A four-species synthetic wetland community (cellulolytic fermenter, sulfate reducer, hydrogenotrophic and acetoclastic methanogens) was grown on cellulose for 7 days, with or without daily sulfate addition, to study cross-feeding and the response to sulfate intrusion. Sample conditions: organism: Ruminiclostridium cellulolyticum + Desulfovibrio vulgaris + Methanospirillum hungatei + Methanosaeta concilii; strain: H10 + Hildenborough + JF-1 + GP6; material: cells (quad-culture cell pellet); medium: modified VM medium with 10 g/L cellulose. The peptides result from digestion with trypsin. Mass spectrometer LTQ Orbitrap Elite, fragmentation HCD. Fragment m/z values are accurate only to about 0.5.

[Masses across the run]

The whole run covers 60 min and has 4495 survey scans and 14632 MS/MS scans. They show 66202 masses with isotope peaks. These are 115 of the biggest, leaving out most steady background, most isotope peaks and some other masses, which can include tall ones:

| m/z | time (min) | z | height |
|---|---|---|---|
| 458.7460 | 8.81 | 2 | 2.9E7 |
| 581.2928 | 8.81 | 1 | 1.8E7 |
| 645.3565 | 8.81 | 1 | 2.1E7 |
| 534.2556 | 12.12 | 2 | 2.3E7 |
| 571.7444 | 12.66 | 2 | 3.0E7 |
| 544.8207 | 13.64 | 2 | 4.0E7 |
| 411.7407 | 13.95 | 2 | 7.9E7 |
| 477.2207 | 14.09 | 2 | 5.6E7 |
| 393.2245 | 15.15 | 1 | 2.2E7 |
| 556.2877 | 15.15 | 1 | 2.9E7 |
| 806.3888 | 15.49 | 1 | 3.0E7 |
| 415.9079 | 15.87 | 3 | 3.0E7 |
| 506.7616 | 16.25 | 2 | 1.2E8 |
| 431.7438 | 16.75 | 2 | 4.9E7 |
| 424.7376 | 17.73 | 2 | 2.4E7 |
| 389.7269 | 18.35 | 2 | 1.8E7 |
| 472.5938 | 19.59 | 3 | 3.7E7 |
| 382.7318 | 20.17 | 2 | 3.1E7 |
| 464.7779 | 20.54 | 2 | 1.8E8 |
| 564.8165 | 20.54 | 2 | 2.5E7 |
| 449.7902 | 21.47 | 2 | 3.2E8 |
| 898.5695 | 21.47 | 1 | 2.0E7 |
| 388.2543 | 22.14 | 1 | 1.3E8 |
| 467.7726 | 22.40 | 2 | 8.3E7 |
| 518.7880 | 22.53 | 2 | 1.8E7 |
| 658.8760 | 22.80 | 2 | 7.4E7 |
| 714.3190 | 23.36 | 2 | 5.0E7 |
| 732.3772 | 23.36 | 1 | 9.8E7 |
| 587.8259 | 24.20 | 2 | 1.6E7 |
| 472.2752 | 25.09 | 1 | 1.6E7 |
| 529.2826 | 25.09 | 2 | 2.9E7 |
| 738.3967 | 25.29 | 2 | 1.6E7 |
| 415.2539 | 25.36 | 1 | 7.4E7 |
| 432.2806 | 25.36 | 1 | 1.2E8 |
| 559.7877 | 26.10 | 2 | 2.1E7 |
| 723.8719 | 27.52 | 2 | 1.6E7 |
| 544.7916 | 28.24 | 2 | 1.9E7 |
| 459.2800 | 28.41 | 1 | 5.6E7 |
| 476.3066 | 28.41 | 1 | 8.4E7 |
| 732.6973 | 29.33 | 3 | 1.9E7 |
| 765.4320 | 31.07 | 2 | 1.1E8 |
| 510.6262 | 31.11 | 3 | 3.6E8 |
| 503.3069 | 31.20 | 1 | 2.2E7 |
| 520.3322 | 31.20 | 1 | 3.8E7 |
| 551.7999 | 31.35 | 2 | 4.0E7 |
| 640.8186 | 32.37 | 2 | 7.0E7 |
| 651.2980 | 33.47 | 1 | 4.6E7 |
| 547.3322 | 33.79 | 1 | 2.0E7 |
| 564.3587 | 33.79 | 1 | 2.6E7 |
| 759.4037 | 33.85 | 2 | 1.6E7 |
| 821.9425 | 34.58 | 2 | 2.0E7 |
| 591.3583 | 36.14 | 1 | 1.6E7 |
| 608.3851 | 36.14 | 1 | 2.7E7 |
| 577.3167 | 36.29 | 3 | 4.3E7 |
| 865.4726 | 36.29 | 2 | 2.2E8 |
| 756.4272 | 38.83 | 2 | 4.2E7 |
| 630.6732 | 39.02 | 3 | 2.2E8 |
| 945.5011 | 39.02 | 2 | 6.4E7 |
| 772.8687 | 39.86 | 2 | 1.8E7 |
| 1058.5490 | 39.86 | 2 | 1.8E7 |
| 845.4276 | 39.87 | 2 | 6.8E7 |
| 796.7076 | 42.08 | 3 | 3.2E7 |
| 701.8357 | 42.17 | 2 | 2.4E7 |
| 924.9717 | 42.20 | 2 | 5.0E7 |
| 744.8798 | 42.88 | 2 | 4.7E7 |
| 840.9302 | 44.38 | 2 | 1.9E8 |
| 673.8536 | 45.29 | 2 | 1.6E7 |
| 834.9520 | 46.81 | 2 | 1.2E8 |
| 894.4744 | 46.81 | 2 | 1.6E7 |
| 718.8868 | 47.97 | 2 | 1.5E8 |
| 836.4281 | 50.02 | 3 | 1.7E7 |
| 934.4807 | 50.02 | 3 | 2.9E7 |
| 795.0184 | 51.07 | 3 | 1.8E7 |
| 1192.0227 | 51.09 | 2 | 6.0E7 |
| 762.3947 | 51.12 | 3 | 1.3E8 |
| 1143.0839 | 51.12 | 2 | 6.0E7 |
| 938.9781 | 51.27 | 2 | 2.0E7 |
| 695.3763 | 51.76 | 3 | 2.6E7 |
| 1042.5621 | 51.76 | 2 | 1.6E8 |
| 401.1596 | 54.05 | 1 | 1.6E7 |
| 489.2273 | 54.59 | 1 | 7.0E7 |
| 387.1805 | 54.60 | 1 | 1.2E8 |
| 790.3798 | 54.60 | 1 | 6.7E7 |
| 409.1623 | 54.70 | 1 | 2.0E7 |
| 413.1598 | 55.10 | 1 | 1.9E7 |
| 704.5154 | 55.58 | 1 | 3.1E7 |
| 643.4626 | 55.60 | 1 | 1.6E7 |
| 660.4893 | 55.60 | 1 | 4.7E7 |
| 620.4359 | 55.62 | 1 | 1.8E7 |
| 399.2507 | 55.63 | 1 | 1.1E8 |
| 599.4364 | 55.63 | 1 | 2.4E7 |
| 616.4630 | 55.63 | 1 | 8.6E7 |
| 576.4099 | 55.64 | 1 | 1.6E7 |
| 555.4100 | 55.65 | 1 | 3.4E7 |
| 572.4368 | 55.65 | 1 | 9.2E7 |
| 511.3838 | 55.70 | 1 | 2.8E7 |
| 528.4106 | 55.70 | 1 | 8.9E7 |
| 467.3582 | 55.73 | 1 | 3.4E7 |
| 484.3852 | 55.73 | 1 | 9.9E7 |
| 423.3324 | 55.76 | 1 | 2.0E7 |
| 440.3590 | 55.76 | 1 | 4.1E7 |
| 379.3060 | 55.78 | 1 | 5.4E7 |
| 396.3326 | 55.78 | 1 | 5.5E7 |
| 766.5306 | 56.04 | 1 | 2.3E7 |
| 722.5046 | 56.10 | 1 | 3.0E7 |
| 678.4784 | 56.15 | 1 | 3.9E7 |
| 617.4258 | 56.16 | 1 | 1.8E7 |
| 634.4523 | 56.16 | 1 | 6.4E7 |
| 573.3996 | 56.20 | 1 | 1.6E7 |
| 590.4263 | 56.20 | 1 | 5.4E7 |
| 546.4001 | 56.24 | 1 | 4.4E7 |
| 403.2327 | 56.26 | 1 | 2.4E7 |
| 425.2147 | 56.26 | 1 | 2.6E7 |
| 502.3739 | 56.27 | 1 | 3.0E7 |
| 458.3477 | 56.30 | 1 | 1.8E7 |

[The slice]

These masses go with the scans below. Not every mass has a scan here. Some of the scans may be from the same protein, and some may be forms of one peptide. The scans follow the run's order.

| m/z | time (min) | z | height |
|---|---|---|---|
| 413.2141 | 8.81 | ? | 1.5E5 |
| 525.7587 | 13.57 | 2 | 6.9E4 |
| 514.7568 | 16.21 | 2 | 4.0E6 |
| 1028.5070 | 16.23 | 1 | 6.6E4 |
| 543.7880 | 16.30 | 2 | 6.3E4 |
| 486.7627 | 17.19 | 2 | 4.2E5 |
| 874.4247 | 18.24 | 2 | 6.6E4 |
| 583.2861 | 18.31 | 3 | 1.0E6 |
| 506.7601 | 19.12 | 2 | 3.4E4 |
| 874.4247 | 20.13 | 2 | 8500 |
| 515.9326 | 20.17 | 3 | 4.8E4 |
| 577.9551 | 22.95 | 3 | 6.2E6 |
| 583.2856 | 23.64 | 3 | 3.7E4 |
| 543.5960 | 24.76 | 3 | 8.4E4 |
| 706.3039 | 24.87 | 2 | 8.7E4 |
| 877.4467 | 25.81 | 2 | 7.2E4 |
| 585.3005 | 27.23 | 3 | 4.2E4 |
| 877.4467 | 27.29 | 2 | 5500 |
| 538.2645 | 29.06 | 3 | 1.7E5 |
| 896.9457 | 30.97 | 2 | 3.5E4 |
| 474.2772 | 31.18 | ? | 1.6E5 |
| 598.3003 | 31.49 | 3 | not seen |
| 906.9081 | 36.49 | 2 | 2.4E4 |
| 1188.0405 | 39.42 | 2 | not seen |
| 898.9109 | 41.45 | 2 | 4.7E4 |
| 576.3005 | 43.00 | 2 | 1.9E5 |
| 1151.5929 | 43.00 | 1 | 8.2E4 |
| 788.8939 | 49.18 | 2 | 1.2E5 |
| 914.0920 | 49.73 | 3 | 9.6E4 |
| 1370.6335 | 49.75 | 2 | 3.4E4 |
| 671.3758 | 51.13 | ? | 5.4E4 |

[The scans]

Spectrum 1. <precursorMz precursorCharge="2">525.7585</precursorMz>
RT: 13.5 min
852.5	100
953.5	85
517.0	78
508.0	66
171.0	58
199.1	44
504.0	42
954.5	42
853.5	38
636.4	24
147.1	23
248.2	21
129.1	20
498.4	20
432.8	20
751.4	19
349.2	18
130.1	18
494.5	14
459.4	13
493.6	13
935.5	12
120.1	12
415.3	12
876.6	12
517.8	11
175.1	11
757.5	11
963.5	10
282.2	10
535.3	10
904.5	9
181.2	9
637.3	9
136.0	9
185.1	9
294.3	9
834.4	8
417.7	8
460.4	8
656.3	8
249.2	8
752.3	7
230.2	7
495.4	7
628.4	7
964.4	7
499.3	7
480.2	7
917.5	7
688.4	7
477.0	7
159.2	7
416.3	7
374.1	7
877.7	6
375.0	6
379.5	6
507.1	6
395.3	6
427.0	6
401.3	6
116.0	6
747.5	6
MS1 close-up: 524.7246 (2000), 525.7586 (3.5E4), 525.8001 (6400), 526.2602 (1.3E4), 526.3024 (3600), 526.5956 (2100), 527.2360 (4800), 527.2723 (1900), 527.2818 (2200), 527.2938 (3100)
Identified fragments: y1+ at 147.1; y2+ at 248.2; y3+ at 349.2; y4+ at 535.3; y5+ at 636.4; y6+ at 751.4; y7+ at 852.5; y7++ at 427.0; y8+ at 953.5; b2+ at 199.1; b4+ at 415.3; b8+ at 904.5; y1-H2O+ at 129.1; y2-H2O+ at 230.2; y7-H2O+ at 834.4; y8-H2O+ at 935.5; b2-H2O+ at 181.2; b3-H2O+ at 282.2; a2+ at 171.0; precursor-H2O++ at 517.0; immonium W at 159.2; y5+ isotope at 637.3; y6+ isotope at 752.3; y7+ isotope at 853.5; y8+ isotope at 954.5
Best candidate: PTTDTWTTK
Match probability: 0.99
Also possible: n/a

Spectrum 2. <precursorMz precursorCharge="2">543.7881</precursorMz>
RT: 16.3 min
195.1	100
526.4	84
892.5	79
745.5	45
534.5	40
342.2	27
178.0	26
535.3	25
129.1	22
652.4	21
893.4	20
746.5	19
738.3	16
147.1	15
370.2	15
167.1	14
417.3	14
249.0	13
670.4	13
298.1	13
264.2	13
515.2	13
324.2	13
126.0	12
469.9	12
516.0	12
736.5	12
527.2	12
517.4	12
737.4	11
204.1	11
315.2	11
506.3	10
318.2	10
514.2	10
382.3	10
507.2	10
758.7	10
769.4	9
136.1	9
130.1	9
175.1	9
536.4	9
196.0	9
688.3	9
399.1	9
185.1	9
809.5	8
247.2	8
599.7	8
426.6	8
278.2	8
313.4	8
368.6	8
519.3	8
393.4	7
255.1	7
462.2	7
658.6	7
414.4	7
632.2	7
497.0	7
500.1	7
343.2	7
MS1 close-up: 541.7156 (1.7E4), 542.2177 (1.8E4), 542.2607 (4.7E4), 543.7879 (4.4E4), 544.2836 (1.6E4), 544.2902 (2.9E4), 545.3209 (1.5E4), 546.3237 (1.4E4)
Identified fragments: y1+ at 147.1; y2+ at 204.1; y3+ at 318.2; y4+ at 417.3; y7+ at 688.3; y8+ at 745.5; y9+ at 892.5; b2+ at 195.1; b3+ at 342.2; b4+ at 399.1; b7+ at 670.4; b8+ at 769.4; y1-H2O+ at 129.1; b3-H2O+ at 324.2; b7-H2O+ at 652.4; a2+ at 167.1; precursor-H2O++ at 534.5; y8+ isotope at 746.5; y9+ isotope at 893.4
Best candidate: GHFGATVVNGK
Match probability: 0.99
Also possible: n/a

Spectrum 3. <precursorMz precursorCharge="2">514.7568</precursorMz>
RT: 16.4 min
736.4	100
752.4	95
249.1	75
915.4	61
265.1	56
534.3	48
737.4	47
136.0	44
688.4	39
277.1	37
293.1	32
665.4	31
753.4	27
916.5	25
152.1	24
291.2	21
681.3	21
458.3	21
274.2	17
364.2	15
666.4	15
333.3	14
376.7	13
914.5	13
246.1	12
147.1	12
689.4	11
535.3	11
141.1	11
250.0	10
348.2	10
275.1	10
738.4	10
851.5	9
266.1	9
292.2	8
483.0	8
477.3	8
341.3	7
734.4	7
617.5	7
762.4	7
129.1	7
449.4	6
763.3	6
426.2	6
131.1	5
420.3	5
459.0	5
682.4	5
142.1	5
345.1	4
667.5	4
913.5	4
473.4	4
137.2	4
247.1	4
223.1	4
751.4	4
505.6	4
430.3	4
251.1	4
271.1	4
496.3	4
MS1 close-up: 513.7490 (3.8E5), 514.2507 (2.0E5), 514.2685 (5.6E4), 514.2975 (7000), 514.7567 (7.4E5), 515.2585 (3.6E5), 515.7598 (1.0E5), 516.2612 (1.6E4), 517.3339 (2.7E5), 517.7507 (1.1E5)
Identified fragments: y1+ at 147.1; y2+ at 246.1; y3+ at 333.3; y4+ at 420.3; y6+ at 534.3; y7+ at 681.3; y7++ at 341.3; y8+ at 752.4; y8++ at 376.7; y9+ at 915.4; y9++ at 458.3; b2+ at 277.1; b3+ at 348.2; y1-H2O+ at 129.1; y8-H2O+ at 734.4; a2+ at 249.1; immonium Y at 136.0; y6+ isotope at 535.3; y7+ isotope at 682.4; y8+ isotope at 753.4; y9+ isotope at 916.5
Best candidate: IYAM[Oxidation]GGSSVK
Match probability: 0.99
Also possible: n/a

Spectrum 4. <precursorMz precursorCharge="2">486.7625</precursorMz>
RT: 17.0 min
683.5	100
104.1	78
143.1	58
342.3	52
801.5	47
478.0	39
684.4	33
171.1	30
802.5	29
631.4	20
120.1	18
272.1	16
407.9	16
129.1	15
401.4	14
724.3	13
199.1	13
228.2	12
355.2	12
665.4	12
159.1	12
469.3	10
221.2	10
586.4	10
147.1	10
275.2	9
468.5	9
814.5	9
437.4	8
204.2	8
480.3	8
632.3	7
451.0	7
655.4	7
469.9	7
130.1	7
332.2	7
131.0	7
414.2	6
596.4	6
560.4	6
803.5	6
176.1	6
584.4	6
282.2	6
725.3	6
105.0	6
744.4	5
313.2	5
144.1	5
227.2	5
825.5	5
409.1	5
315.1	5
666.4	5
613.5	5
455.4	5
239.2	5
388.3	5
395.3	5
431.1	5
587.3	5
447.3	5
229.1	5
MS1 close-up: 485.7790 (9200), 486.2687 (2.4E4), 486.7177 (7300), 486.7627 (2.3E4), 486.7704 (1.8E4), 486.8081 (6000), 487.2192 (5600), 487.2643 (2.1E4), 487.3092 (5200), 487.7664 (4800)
Identified fragments: y1+ at 147.1; y2+ at 204.2; y3+ at 275.2; y4+ at 388.3; y6+ at 586.4; y7+ at 683.5; y7++ at 342.3; y8+ at 814.5; y8++ at 407.9; b2+ at 159.1; y1-H2O+ at 129.1; y7-H2O+ at 665.4; b3-H2O+ at 272.1; precursor-H2O++ at 478.0; immonium M at 104.1; y6+ isotope at 587.3; y7+ isotope at 684.4
Best candidate: ASMPTPIAGK
Match probability: 0.99
Also possible: n/a

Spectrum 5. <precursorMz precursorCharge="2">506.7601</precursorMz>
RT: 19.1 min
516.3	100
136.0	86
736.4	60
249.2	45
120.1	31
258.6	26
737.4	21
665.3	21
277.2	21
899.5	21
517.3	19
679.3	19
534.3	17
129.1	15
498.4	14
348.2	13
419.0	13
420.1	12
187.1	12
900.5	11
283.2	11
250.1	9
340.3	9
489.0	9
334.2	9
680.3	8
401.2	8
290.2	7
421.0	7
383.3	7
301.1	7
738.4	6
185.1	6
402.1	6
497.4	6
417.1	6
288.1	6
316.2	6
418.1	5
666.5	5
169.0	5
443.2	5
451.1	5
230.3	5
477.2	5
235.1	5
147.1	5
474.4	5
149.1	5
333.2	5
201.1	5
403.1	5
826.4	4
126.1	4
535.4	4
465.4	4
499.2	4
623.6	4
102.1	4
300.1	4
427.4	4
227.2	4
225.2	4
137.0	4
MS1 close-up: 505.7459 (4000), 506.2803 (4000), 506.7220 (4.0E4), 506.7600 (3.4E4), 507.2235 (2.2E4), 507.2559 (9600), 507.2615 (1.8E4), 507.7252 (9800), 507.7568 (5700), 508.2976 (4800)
Compared with scan 3, this peptide measures about 15.99 Da lighter. The peaks in common include scan 3's b2+, b3+, y1+, y3+ and y6+. Shifted by that mass: that scan's y7+ to 665.3, y8+ to 736.4, y9+ to 899.5.
Identified fragments: y1+ at 147.1; y3+ at 333.2; y5+ at 477.2; y6+ at 534.3; y7+ at 665.3; y8+ at 736.4; y9+ at 899.5; b2+ at 277.2; b3+ at 348.2; b7+ at 680.3; y1-H2O+ at 129.1; y3-NH3+ at 316.2; y6-H2O+ at 516.3; y6-H2O++ at 258.6; a2+ at 249.2; immonium Y at 136.0; y6+ isotope at 535.4; y7+ isotope at 666.5; y8+ isotope at 737.4; y9+ isotope at 900.5
Best candidate: IYAMGGSSVK
Match probability: 0.99
Also possible: n/a

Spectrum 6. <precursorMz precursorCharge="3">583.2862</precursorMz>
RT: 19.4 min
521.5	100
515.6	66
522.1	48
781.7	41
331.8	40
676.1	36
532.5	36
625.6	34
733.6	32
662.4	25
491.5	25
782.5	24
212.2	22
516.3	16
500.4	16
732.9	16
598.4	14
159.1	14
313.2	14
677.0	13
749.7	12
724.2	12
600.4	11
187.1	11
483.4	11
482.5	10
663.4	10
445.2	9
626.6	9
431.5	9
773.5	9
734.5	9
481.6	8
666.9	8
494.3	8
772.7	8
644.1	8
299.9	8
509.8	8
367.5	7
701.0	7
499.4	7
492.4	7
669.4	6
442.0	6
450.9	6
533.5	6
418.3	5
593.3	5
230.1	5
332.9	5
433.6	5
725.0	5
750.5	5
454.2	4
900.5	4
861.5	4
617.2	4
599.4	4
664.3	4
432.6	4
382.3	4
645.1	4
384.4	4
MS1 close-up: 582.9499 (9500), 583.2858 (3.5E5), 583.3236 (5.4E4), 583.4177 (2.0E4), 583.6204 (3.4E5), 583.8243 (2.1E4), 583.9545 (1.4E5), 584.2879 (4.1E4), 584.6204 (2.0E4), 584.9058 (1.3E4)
Identified fragments: y4+ at 418.3; y6+ at 662.4; y6++ at 331.8; y8+ at 861.5; y8++ at 431.5; y9++ at 481.6; y10++ at 532.5; y11++ at 625.6; y12++ at 676.1; y13++ at 732.9; y14++ at 781.7; y14+++ at 521.5; b2+ at 187.1; immonium W at 159.1; y6+ isotope at 663.4
Best candidate: ADPNTWTTKAPM[Oxidation]ATAR
Match probability: 0.99
Also possible: n/a

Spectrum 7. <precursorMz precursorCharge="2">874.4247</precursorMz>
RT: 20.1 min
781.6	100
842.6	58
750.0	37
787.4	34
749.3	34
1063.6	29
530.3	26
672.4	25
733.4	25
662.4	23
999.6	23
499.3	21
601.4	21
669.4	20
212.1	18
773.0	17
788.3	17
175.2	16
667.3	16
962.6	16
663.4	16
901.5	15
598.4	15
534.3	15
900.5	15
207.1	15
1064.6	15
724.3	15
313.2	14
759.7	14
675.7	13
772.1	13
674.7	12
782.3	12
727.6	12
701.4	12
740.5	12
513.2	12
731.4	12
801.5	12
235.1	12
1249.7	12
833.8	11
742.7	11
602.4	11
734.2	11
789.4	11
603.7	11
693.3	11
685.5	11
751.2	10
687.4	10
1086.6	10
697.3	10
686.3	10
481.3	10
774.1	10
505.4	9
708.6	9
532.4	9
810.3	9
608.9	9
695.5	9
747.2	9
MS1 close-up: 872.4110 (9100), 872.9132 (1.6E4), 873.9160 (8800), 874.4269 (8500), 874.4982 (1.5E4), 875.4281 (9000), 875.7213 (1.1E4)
Same neutral mass as scan 6, in a different charge state. The peaks in common include scan 6's y6+, y10++ and y14++.
Identified fragments: y1+ at 175.2; y6+ at 662.4; y7+ at 733.4; y9+ at 962.6; y10+ at 1063.6; y10++ at 532.4; y11+ at 1249.7; y14++ at 781.6; b5+ at 499.3; b6+ at 685.5; b10+ at 1086.6; b15++ at 787.4; b5-H2O+ at 481.3; b6-H2O+ at 667.3; y7+ isotope at 734.2; y10+ isotope at 1064.6
Best candidate: ADPNTWTTKAPM[Oxidation]ATAR
Match probability: 0.99
Also possible: n/a

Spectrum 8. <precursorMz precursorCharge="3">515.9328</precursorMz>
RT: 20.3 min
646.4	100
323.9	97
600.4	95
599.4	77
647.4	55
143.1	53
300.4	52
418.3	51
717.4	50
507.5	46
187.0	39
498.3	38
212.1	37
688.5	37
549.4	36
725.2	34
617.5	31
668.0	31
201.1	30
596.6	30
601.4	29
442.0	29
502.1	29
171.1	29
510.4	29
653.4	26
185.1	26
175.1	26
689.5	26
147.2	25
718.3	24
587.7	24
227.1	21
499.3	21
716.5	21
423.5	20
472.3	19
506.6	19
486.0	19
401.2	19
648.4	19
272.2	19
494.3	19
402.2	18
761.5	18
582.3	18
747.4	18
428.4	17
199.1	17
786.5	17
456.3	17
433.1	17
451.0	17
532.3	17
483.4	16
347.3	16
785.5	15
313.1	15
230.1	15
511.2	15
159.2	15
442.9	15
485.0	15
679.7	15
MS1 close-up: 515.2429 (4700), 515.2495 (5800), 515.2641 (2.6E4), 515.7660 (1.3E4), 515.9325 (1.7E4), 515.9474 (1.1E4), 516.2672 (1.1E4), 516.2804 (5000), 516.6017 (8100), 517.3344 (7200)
Identified fragments: y1+ at 175.1; y3+ at 347.3; y4+ at 418.3; y5+ at 549.4; y6+ at 646.4; y6++ at 323.9; y7+ at 717.4; y8++ at 423.5; y11++ at 617.5; y12++ at 668.0; y13++ at 725.2; b2+ at 212.1; b3+ at 313.1; b8++ at 451.0; y5-NH3+ at 532.3; b5-H2O+ at 582.3; b8-H2O++ at 442.0; b5+ or b11++ at 600.4; immonium W at 159.2; y6+ isotope at 647.4; y7+ isotope at 718.3
Best candidate: PNTWTTKAPMATAR
Match probability: 0.99
Also possible: n/a

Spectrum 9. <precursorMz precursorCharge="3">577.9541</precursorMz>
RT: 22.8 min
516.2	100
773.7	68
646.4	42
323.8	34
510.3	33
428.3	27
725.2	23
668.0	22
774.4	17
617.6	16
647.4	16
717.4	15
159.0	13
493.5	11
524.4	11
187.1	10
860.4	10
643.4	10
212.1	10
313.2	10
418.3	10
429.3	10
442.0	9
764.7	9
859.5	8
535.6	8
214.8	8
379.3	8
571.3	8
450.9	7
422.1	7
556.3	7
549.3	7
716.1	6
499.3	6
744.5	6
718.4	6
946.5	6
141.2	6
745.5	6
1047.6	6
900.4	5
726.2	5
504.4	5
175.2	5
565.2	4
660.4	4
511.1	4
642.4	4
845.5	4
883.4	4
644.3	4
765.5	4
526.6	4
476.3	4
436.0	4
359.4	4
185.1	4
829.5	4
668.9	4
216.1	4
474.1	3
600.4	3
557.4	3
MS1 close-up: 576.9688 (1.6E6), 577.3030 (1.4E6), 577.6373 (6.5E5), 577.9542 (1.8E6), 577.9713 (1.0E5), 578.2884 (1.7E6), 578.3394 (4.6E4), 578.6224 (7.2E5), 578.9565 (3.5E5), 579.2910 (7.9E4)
Relative to scan 7, this peptide measures about 15.99 Da lighter. Shared peaks include that scan's y1+. Moved by the same mass, divided by the ion's charge: scan 7's y6+ to 646.4, y7+ to 717.4, y9+ to 946.5, y10+ to 1047.6, y10++ to 524.4.
Identified fragments: y1+ at 175.2; y4+ at 418.3; y5+ at 549.3; y6+ at 646.4; y6++ at 323.8; y7+ at 717.4; y8+ at 845.5; y9+ at 946.5; y9++ at 474.1; y10+ at 1047.6; y10++ at 524.4; y11++ at 617.6; y12++ at 668.0; y13++ at 725.2; y14++ at 773.7; y14+++ at 516.2; b2+ at 187.1; immonium W at 159.0; y6+ isotope at 647.4; y7+ isotope at 718.4
Best candidate: ADPNTWTTKAPMATAR
Match probability: 0.99
Also possible: n/a

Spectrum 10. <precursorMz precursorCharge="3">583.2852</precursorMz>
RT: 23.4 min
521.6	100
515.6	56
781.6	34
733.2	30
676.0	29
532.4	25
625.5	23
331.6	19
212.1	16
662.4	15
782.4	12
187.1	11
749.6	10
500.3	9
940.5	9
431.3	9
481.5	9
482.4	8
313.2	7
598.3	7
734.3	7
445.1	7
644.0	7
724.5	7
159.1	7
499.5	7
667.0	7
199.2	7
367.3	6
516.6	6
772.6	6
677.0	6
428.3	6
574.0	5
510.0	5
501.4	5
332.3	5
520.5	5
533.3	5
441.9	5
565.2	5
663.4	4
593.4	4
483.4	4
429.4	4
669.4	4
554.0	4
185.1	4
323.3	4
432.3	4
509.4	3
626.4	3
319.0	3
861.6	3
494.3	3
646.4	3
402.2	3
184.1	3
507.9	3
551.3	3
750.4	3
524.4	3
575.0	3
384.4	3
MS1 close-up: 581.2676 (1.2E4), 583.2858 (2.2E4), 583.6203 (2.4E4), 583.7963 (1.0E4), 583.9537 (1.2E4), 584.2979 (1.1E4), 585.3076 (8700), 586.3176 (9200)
The same neutral mass as scan 7, at another charge, but 3 min later. The peaks in common include scan 7's y6+, y10++ and y14++.
Identified fragments: y5+ at 565.2; y6+ at 662.4; y6++ at 331.6; y8+ at 861.6; y8++ at 431.3; y9++ at 481.5; y10++ at 532.4; y11++ at 625.5; y12++ at 676.0; y14++ at 781.6; y14+++ at 521.6; b2+ at 187.1; y14-H2O+++ or y14-NH3+++ at 515.6; y7+ or y13++ at 733.2; y6+ isotope at 663.4
Best candidate: ADPNTWTTKAPM[Oxidation]ATAR
Match probability: 0.99
Also possible: n/a

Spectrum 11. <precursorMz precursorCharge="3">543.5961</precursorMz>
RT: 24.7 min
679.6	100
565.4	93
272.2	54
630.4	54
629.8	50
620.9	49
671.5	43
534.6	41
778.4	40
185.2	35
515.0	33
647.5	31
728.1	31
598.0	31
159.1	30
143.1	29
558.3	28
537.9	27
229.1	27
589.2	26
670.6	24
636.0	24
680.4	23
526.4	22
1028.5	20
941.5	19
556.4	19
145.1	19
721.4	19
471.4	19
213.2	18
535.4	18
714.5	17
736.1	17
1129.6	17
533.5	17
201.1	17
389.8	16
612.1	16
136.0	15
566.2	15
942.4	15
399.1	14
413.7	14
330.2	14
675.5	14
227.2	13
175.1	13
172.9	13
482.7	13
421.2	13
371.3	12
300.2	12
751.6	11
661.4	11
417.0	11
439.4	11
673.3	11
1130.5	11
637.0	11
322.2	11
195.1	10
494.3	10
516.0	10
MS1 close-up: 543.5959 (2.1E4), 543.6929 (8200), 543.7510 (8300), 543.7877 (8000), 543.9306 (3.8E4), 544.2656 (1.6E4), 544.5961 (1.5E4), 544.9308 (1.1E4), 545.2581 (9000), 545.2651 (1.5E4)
Identified fragments: y1+ at 175.1; y2+ at 322.2; y3+ at 421.2; y4+ at 558.3; y5+ at 721.4; y6+ at 778.4; y6++ at 389.8; y7+ at 941.5; y7++ at 471.4; y8+ at 1028.5; y8++ at 515.0; y9+ at 1129.6; y9++ at 565.4; y10++ at 629.8; y11++ at 679.6; y12++ at 736.1; b2+ at 159.1; b3+ at 272.2; b4+ at 371.3; b13++ at 728.1; y9-H2O++ at 556.4; y10-H2O++ at 620.9; precursor-H2O+++ at 537.9; immonium Y at 136.0; y7+ isotope at 942.4; y9+ isotope at 1130.5
Best candidate: TGIVETSYGYHVM[Oxidation]R
Match probability: 0.99
Also possible: n/a

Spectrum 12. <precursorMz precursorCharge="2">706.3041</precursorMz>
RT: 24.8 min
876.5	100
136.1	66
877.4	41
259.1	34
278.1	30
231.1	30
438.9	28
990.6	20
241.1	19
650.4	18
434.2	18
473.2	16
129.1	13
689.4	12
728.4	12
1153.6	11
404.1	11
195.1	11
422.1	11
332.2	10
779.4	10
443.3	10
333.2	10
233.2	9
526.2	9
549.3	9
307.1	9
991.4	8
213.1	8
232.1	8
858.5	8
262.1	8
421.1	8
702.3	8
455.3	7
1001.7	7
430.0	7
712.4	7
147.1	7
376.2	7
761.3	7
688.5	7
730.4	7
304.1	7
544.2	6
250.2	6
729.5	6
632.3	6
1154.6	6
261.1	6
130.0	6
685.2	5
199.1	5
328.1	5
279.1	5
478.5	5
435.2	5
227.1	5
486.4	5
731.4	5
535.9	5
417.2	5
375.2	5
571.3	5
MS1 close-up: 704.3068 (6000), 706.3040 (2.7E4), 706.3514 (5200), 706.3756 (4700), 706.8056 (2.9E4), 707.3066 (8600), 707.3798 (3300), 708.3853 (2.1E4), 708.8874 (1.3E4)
Identified fragments: y1+ at 147.1; y2+ at 333.2; y3+ at 434.2; y4+ at 549.3; y5+ at 650.4; y6+ at 779.4; y7+ at 876.5; y7++ at 438.9; y8+ at 990.6; y9+ at 1153.6; b2+ at 259.1; b3+ at 422.1; y1-H2O+ at 129.1; y3-NH3+ at 417.2; y5-H2O+ at 632.3; y6-H2O+ at 761.3; y7-H2O+ at 858.5; b2-H2O+ at 241.1; b3-H2O+ at 404.1; a2+ at 231.1; immonium Y at 136.1; y3+ isotope at 435.2; y7+ isotope at 877.4; y8+ isotope at 991.4; y9+ isotope at 1154.6
Best candidate: EEYNPETDTWK
Match probability: 0.99
Also possible: n/a

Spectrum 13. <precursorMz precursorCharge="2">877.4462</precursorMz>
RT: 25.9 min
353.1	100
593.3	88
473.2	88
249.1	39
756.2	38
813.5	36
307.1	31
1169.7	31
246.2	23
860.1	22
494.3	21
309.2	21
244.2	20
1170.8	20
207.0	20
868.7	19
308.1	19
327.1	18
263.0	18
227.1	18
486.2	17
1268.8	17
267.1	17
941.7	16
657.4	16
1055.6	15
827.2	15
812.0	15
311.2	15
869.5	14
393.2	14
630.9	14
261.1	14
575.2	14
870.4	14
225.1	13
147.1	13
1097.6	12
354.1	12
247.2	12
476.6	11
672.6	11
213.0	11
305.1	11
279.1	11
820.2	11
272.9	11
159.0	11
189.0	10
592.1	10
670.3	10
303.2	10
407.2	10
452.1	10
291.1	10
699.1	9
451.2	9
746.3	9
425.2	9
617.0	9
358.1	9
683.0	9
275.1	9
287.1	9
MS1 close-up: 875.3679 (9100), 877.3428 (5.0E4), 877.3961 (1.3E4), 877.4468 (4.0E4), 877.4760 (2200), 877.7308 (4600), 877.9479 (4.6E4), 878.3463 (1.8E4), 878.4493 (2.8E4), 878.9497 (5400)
Identified fragments: y1+ at 147.1; y2+ at 246.2; y3+ at 393.2; y4+ at 494.3; y5+ at 657.4; y8+ at 941.7; y9+ at 1055.6; y10+ at 1169.7; y11+ at 1268.8; y15++ at 820.2; b2+ at 244.2; b3+ at 358.1; b5+ at 486.2; b11+ at 1097.6; b2-NH3+ at 227.1; y13++ or b7+ at 699.1; y14++ or y6+ at 756.2; y7+ or b8+ at 813.5; precursor-H2O++ at 868.7; y10+ isotope at 1170.8
Best candidate: DQNGAVNNKGVYTFVK
Match probability: 0.99
Also possible: n/a

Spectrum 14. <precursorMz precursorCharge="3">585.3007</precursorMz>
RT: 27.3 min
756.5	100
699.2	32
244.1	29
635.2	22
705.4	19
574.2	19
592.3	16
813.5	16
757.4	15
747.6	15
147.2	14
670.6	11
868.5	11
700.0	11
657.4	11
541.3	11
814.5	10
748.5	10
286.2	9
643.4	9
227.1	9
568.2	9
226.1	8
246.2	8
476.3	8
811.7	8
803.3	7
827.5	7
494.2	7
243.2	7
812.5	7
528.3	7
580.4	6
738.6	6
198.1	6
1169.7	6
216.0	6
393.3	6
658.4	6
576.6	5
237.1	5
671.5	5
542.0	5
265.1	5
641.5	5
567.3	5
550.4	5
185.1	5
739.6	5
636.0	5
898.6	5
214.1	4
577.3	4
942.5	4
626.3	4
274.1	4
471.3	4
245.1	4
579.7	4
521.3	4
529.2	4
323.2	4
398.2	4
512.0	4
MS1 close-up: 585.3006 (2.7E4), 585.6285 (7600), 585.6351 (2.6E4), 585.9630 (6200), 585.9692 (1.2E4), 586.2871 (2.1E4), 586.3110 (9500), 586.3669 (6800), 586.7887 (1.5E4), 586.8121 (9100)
Same neutral mass as scan 13, in a different charge state. Recurring here: scan 13's b2+, y1+, y2+, y3+, y4+, y5+ and y10+.
Identified fragments: y1+ at 147.2; y2+ at 246.2; y3+ at 393.3; y4+ at 494.2; y5+ at 657.4; y6+ at 756.5; y7+ at 813.5; y9++ at 528.3; y10+ at 1169.7; y11++ at 635.2; y12++ at 670.6; y13++ at 699.2; b2+ at 244.1; y4-H2O+ at 476.3; b2-H2O+ at 226.1; b2-NH3+ at 227.1; b6-H2O+ at 567.3; b6-NH3+ at 568.2; a2+ at 216.0; y5+ isotope at 658.4; y6+ isotope at 757.4; y7+ isotope at 814.5
Best candidate: DQNGAVNNKGVYTFVK
Match probability: 0.99
Also possible: n/a

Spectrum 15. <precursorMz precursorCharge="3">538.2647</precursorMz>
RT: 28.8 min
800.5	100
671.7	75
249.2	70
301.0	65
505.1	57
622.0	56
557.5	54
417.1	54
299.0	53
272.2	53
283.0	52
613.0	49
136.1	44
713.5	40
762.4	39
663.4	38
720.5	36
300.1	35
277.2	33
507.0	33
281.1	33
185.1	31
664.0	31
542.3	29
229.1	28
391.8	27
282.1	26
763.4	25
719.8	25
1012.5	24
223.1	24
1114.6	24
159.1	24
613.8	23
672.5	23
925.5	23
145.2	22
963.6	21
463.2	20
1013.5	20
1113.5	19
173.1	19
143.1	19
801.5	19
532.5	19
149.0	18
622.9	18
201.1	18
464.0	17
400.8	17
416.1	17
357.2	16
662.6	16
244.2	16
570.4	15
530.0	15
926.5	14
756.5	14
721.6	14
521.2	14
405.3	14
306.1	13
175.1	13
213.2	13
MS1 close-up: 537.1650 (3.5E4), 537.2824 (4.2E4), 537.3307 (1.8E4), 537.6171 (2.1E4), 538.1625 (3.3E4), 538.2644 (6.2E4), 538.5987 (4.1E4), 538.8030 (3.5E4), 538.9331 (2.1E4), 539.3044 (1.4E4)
Compared with scan 11, this peptide measures about 15.99 Da lighter. Shared peaks include scan 11's b2+, b3+ and y1+. Shifted by that mass: that scan's y2+ to 306.1, y3+ to 405.3, y4+ to 542.3, y6+ to 762.4, y7+ to 925.5.
Identified fragments: y1+ at 175.1; y2+ at 306.1; y3+ at 405.3; y4+ at 542.3; y6+ at 762.4; y7+ at 925.5; y7++ at 463.2; y8+ at 1012.5; y8++ at 507.0; y9+ at 1113.5; y9++ at 557.5; y10++ at 622.0; y11++ at 671.7; y13++ at 756.5; b2+ at 159.1; b3+ at 272.2; a3+ at 244.2; precursor-H2O+++ at 532.5; immonium Y at 136.1; y7+ isotope at 926.5; y8+ isotope at 1013.5
Best candidate: TGIVETSYGYHVMR
Match probability: 0.99
Also possible: n/a

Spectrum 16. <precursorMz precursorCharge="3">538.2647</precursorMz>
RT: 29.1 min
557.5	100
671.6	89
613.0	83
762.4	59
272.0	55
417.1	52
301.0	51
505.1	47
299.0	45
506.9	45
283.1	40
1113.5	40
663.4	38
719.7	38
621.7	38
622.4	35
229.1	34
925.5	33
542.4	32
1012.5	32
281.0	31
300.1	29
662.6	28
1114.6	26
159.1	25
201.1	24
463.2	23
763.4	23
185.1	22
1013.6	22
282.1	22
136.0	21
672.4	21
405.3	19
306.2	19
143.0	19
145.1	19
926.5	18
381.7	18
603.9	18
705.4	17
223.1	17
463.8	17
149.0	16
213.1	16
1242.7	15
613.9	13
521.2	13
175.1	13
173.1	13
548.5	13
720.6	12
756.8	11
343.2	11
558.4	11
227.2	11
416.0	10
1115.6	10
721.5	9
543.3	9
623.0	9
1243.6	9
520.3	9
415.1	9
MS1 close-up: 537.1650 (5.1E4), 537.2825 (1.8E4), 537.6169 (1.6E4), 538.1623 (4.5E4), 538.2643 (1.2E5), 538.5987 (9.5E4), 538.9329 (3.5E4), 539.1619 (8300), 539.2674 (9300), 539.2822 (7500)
Same precursor as scan 15 and at about the same time. Shared peaks include scan 15's y7++, y8+, y8++, y9+, y9++, y10++, y11++ and y13++.
Identified fragments: y1+ at 175.1; y2+ at 306.2; y3+ at 405.3; y4+ at 542.4; y5+ at 705.4; y6+ at 762.4; y6++ at 381.7; y7+ at 925.5; y7++ at 463.2; y8+ at 1012.5; y8++ at 506.9; y9+ at 1113.5; y9++ at 557.5; y10+ at 1242.7; y10++ at 621.7; y10+++ at 415.1; y11++ at 671.6; y13++ at 756.8; b2+ at 159.1; b13++ at 719.7; y9-H2O++ at 548.5; a4+ at 343.2; b3+ or y4++ at 272.0; immonium Y at 136.0; y4+ isotope at 543.3; y6+ isotope at 763.4; y7+ isotope at 926.5; y8+ isotope at 1013.6; y9+ isotope at 1114.6; y10+ isotope at 1243.6
Best candidate: TGIVETSYGYHVMR
Match probability: 0.99
Also possible: n/a

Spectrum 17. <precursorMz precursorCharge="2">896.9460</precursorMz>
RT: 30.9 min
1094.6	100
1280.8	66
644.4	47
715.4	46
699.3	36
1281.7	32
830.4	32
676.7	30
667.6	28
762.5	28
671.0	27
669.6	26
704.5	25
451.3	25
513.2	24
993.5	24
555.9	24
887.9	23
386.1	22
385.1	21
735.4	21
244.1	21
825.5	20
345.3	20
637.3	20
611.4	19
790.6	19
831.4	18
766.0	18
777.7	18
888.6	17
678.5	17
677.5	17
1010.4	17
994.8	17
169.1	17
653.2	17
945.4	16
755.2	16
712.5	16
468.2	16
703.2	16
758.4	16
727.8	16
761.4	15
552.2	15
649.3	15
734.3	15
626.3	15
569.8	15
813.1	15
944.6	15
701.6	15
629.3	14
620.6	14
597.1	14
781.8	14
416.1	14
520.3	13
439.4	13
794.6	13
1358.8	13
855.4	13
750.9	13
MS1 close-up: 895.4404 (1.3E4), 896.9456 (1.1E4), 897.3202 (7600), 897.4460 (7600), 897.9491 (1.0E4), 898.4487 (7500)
Identified fragments: y6+ at 644.4; y7+ at 715.4; y8+ at 830.4; y9+ at 993.5; y10+ at 1094.6; y11+ at 1280.8; y13++ at 762.5; y14++ at 813.1; b2+ at 169.1; b4+ at 385.1; b5+ at 513.2; b6+ at 699.3; b8-H2O+ at 945.4; precursor-H2O++ at 887.9; y8+ isotope at 831.4; y11+ isotope at 1281.7
Best candidate: PATDKWTYDAPLTTGR
Match probability: 0.99
Also possible: n/a

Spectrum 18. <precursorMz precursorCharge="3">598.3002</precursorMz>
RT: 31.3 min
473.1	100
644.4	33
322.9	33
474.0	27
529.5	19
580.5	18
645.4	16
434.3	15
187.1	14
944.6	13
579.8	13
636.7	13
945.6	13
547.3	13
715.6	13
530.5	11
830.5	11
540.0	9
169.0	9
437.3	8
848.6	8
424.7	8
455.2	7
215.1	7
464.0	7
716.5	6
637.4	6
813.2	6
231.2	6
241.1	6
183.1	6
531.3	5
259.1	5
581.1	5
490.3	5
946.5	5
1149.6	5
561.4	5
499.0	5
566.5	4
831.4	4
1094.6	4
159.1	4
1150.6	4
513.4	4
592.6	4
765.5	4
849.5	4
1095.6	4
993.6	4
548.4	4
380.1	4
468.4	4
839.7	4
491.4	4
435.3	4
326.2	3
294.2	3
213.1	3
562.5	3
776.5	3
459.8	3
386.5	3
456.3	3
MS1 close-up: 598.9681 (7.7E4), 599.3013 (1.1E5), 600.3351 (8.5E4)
The same neutral mass as scan 17, at another charge and at about the same time. Recurring here: that scan's b2+, b5+, y6+, y7+, y8+, y9+ and y10+.
Identified fragments: y4+ at 434.3; y5+ at 547.3; y6+ at 644.4; y6++ at 322.9; y7+ at 715.6; y8+ at 830.5; y9+ at 993.6; y10+ at 1094.6; y15++ at 848.6; b2+ at 169.0; b5+ at 513.4; b9++ at 540.0; b10+ at 1149.6; y2-NH3+ at 215.1; immonium W at 159.1; y4+ isotope at 435.3; y5+ isotope at 548.4; y6+ isotope at 645.4; y7+ isotope at 716.5; y8+ isotope at 831.4; b10+ isotope at 1150.6
Best candidate: PATDKWTYDAPLTTGR
Match probability: 0.99
Also possible: n/a

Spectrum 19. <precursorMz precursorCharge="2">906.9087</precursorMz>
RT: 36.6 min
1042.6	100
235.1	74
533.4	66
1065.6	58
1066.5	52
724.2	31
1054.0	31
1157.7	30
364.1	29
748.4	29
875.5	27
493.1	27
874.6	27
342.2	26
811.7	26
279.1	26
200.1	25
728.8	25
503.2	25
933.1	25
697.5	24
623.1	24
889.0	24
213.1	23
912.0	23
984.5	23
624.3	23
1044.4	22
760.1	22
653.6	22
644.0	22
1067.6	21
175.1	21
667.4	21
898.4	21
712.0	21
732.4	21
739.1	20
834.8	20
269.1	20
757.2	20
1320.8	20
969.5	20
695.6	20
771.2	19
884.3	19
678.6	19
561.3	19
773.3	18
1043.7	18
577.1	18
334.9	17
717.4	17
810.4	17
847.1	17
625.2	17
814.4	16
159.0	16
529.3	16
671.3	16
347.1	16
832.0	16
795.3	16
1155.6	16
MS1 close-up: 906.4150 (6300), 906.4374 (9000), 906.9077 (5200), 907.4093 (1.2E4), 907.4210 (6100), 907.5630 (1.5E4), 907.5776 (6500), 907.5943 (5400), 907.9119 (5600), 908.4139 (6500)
Identified fragments: y4+ at 533.4; y7+ at 874.6; y9+ at 1042.6; y10+ at 1157.7; y11+ at 1320.8; b2+ at 235.1; b3+ at 364.1; b4+ at 493.1; b6+ at 771.2; immonium W at 159.0; y9+ isotope at 1043.7
Best candidate: SM[Oxidation]EEYDPANNIWVTK
Match probability: 0.99
Also possible: n/a

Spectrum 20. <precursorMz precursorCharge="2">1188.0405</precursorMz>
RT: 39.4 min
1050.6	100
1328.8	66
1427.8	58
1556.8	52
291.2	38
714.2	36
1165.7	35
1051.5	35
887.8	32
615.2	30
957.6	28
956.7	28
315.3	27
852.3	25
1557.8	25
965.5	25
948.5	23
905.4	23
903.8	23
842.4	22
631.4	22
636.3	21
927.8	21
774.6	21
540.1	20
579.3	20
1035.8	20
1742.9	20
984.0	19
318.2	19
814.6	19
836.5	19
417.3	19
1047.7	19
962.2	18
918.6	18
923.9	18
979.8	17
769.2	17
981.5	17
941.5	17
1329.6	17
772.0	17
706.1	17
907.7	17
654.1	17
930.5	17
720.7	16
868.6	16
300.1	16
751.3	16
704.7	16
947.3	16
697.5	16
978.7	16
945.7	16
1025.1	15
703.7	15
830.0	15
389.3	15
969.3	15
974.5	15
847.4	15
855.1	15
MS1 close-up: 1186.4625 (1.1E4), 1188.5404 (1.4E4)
Compared with scan 1, the neutral mass is about 1324.56 Da heavier. Shared peaks include scan 1's y5+, y6+ and y7+.
Identified fragments: y5+ at 636.3; y6+ at 751.3; y7+ at 852.3; y9+ at 1050.6; y10+ at 1165.7; y11+ at 1328.8; y12+ at 1427.8; y12++ at 714.2; y13+ at 1556.8; y15+ at 1742.9; b3+ at 318.2; b4+ at 417.3; b9+ at 948.5; b10+ at 1047.7; b3-H2O+ at 300.1; b6-H2O+ at 615.2; b9-H2O+ at 930.5; a4+ at 389.3; y9+ isotope at 1051.5; y11+ isotope at 1329.6; y13+ isotope at 1557.8
Best candidate: STEVSESVEVYDPTTDTWTTK
Match probability: 0.99
Also possible: n/a

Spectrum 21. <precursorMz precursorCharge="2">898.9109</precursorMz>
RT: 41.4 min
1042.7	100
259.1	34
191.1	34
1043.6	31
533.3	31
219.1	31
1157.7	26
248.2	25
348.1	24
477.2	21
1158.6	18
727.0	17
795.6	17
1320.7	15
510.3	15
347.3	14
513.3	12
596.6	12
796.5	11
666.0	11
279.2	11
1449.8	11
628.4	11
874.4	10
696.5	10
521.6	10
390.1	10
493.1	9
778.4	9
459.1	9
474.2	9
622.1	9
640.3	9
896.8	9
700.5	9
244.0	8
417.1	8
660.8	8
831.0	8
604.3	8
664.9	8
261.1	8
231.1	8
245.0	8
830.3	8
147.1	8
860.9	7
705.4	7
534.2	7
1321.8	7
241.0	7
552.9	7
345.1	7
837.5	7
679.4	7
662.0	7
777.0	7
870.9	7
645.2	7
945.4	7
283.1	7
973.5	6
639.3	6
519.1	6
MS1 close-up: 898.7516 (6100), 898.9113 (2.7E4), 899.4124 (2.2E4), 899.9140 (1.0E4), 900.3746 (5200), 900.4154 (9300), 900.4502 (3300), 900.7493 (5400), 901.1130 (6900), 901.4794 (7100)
Against scan 19, this peptide measures about 16.00 Da lighter. Recurring here: scan 19's y4+, y7+, y9+, y10+ and y11+. Moved by the same mass: that scan's b2+ to 219.1, b3+ to 348.1, b4+ to 477.2.
Identified fragments: y1+ at 147.1; y2+ at 248.2; y3+ at 347.3; y4+ at 533.3; y7+ at 874.4; y8+ at 945.4; y9+ at 1042.7; y10+ at 1157.7; y11+ at 1320.7; y11++ at 660.8; y12+ at 1449.8; b2+ at 219.1; b3+ at 348.1; b4+ at 477.2; b5+ at 640.3; y2-NH3+ at 231.1; y5-H2O+ at 628.4; b4-H2O+ at 459.1; b5-H2O+ at 622.1; a2+ at 191.1; y4+ isotope at 534.2; y9+ isotope at 1043.6; y10+ isotope at 1158.6; y11+ isotope at 1321.8
Best candidate: SMEEYDPANNIWVTK
Match probability: 0.99
Also possible: n/a

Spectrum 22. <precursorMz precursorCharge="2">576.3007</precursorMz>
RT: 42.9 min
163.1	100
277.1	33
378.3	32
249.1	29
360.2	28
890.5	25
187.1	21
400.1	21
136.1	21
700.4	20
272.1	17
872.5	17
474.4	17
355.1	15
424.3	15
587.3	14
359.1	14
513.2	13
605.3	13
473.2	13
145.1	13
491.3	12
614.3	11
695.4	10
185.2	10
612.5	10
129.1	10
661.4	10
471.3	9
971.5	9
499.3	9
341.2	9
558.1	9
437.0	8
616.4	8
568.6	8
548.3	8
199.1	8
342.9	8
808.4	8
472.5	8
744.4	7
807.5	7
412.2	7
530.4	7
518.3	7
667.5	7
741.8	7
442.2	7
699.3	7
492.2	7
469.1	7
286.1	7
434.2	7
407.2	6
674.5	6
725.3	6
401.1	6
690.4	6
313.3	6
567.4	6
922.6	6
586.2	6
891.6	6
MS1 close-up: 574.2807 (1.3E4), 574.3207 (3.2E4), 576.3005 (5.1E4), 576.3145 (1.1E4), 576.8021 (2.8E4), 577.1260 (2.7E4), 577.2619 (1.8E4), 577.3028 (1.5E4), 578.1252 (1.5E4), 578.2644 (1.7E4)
Identified fragments: y2+ at 163.1; y5+ at 434.2; y8+ at 661.4; b2+ at 277.1; b3+ at 378.3; b4+ at 491.3; b5+ at 548.3; b6+ at 605.3; b9+ at 890.5; y2-H2O+ at 145.1; y4-H2O+ at 359.1; b3-H2O+ at 360.2; b4-H2O+ at 473.2; b5-H2O+ at 530.4; b6-H2O+ at 587.3; b7-H2O+ at 700.4; b10-H2O+ at 971.5; a2+ at 249.1; a7+ at 690.4; precursor-H2O++ at 567.4; immonium Y at 136.1; b9+ isotope at 891.6
Best candidate: IYTIGGLGDVSG
Match probability: 0.99
Also possible: n/a

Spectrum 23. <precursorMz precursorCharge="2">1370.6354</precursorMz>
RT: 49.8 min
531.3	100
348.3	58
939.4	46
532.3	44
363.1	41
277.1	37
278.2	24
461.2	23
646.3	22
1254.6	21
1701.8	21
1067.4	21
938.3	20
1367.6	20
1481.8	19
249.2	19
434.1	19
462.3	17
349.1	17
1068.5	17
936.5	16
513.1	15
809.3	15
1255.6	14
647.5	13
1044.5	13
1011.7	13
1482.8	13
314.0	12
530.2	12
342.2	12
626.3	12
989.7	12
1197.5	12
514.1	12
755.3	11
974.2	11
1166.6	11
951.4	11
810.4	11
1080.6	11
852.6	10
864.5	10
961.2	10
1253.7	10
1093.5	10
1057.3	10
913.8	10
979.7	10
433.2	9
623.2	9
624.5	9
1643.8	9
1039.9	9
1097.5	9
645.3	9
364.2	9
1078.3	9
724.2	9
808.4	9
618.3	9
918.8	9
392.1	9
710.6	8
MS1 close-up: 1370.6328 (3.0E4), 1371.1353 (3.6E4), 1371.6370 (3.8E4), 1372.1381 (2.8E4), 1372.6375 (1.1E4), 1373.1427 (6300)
Identified fragments: y3+ at 363.1; y4+ at 434.1; y5+ at 531.3; y6+ at 646.3; y7+ at 809.3; y8+ at 938.3; y9+ at 1067.4; y10+ at 1166.6; y12+ at 1367.6; y14+ at 1643.8; b2+ at 277.1; b3+ at 348.3; b4+ at 461.2; b9+ at 939.4; b11+ at 1097.5; b11-NH3+ at 1080.6; a2+ at 249.2; a4+ at 433.2; y3+ isotope at 364.2; y5+ isotope at 532.3; y9+ isotope at 1068.5
Best candidate: IYAIGGYNSTGYLNSVEEYDPATDK
Match probability: 0.99
Also possible: n/a

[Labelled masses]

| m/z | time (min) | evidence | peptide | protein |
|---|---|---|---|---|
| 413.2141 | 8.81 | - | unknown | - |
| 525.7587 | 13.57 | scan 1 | PTTDTWTTK | Kelch repeat protein (B8I4E2) |
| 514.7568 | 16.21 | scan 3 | IYAM[Oxidation]GGSSVK | Kelch repeat protein (B8I4E2) |
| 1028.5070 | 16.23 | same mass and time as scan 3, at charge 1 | IYAM[Oxidation]GGSSVK | Kelch repeat protein (B8I4E2) |
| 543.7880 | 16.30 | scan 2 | GHFGATVVNGK | Kelch repeat protein (B8I4E2) |
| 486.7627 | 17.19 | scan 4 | ASMPTPIAGK | Kelch repeat protein (B8I4E2) |
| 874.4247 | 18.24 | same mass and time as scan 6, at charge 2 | ADPNTWTTKAPM[Oxidation]ATAR | Kelch repeat protein (B8I4E2) |
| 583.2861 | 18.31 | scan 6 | ADPNTWTTKAPM[Oxidation]ATAR | Kelch repeat protein (B8I4E2) |
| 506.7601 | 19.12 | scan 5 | IYAMGGSSVK | Kelch repeat protein (B8I4E2) |
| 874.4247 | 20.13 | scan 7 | ADPNTWTTKAPM[Oxidation]ATAR | Kelch repeat protein (B8I4E2) |
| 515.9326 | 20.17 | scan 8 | PNTWTTKAPMATAR | Kelch repeat protein (B8I4E2) |
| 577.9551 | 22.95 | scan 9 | ADPNTWTTKAPMATAR | Kelch repeat protein (B8I4E2) |
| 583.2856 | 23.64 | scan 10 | ADPNTWTTKAPM[Oxidation]ATAR | Kelch repeat protein (B8I4E2) |
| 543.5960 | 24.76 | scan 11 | TGIVETSYGYHVM[Oxidation]R | peptidylprolyl isomerase (B8I055) |
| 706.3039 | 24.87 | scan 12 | EEYNPETDTWK | Kelch repeat protein (B8I4E2) |
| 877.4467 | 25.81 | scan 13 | DQNGAVNNKGVYTFVK | peptidylprolyl isomerase (B8I055) |
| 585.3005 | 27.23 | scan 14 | DQNGAVNNKGVYTFVK | peptidylprolyl isomerase (B8I055) |
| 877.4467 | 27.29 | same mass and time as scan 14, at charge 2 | DQNGAVNNKGVYTFVK | peptidylprolyl isomerase (B8I055) |
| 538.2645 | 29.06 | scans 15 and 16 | TGIVETSYGYHVMR | peptidylprolyl isomerase (B8I055) |
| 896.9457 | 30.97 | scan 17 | PATDKWTYDAPLTTGR | Kelch repeat protein (B8I4E2) |
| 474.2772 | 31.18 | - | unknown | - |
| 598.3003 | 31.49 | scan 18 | PATDKWTYDAPLTTGR | Kelch repeat protein (B8I4E2) |
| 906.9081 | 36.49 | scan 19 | SM[Oxidation]EEYDPANNIWVTK | Kelch repeat protein (B8I4E2) |
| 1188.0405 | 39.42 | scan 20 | STEVSESVEVYDPTTDTWTTK | Kelch repeat protein (B8I4E2) |
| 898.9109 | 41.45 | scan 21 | SMEEYDPANNIWVTK | Kelch repeat protein (B8I4E2) |
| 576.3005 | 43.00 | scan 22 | IYTIGGLGDVSG | Kelch repeat protein (B8I4E2) |
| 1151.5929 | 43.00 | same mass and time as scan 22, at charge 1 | IYTIGGLGDVSG | Kelch repeat protein (B8I4E2) |
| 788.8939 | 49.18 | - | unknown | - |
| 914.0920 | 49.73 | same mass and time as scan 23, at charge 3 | IYAIGGYNSTGYLNSVEEYDPATDK | Kelch repeat protein (B8I4E2) |
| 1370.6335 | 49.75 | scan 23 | IYAIGGYNSTGYLNSVEEYDPATDK | Kelch repeat protein (B8I4E2) |
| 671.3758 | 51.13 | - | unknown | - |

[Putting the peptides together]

- Scans 1, 2, 3, 4, 5, 6, 7, 8, 9, 10, 12, 17, 18, 19, 20, 21, 22 and 23: 12 peptides of Kelch repeat protein (Ccel_0108, B8I4E2). These scans cover residues 29-44, 104-115, 121-131, 141-176, 195-219, 252-282 and 307-322 of its 445 residues.
- Scans 11, 13, 14, 15 and 16: 2 peptides of peptidylprolyl isomerase (Ccel_3089, B8I055). These scans cover residues 256-271 and 291-304 of its 363 residues.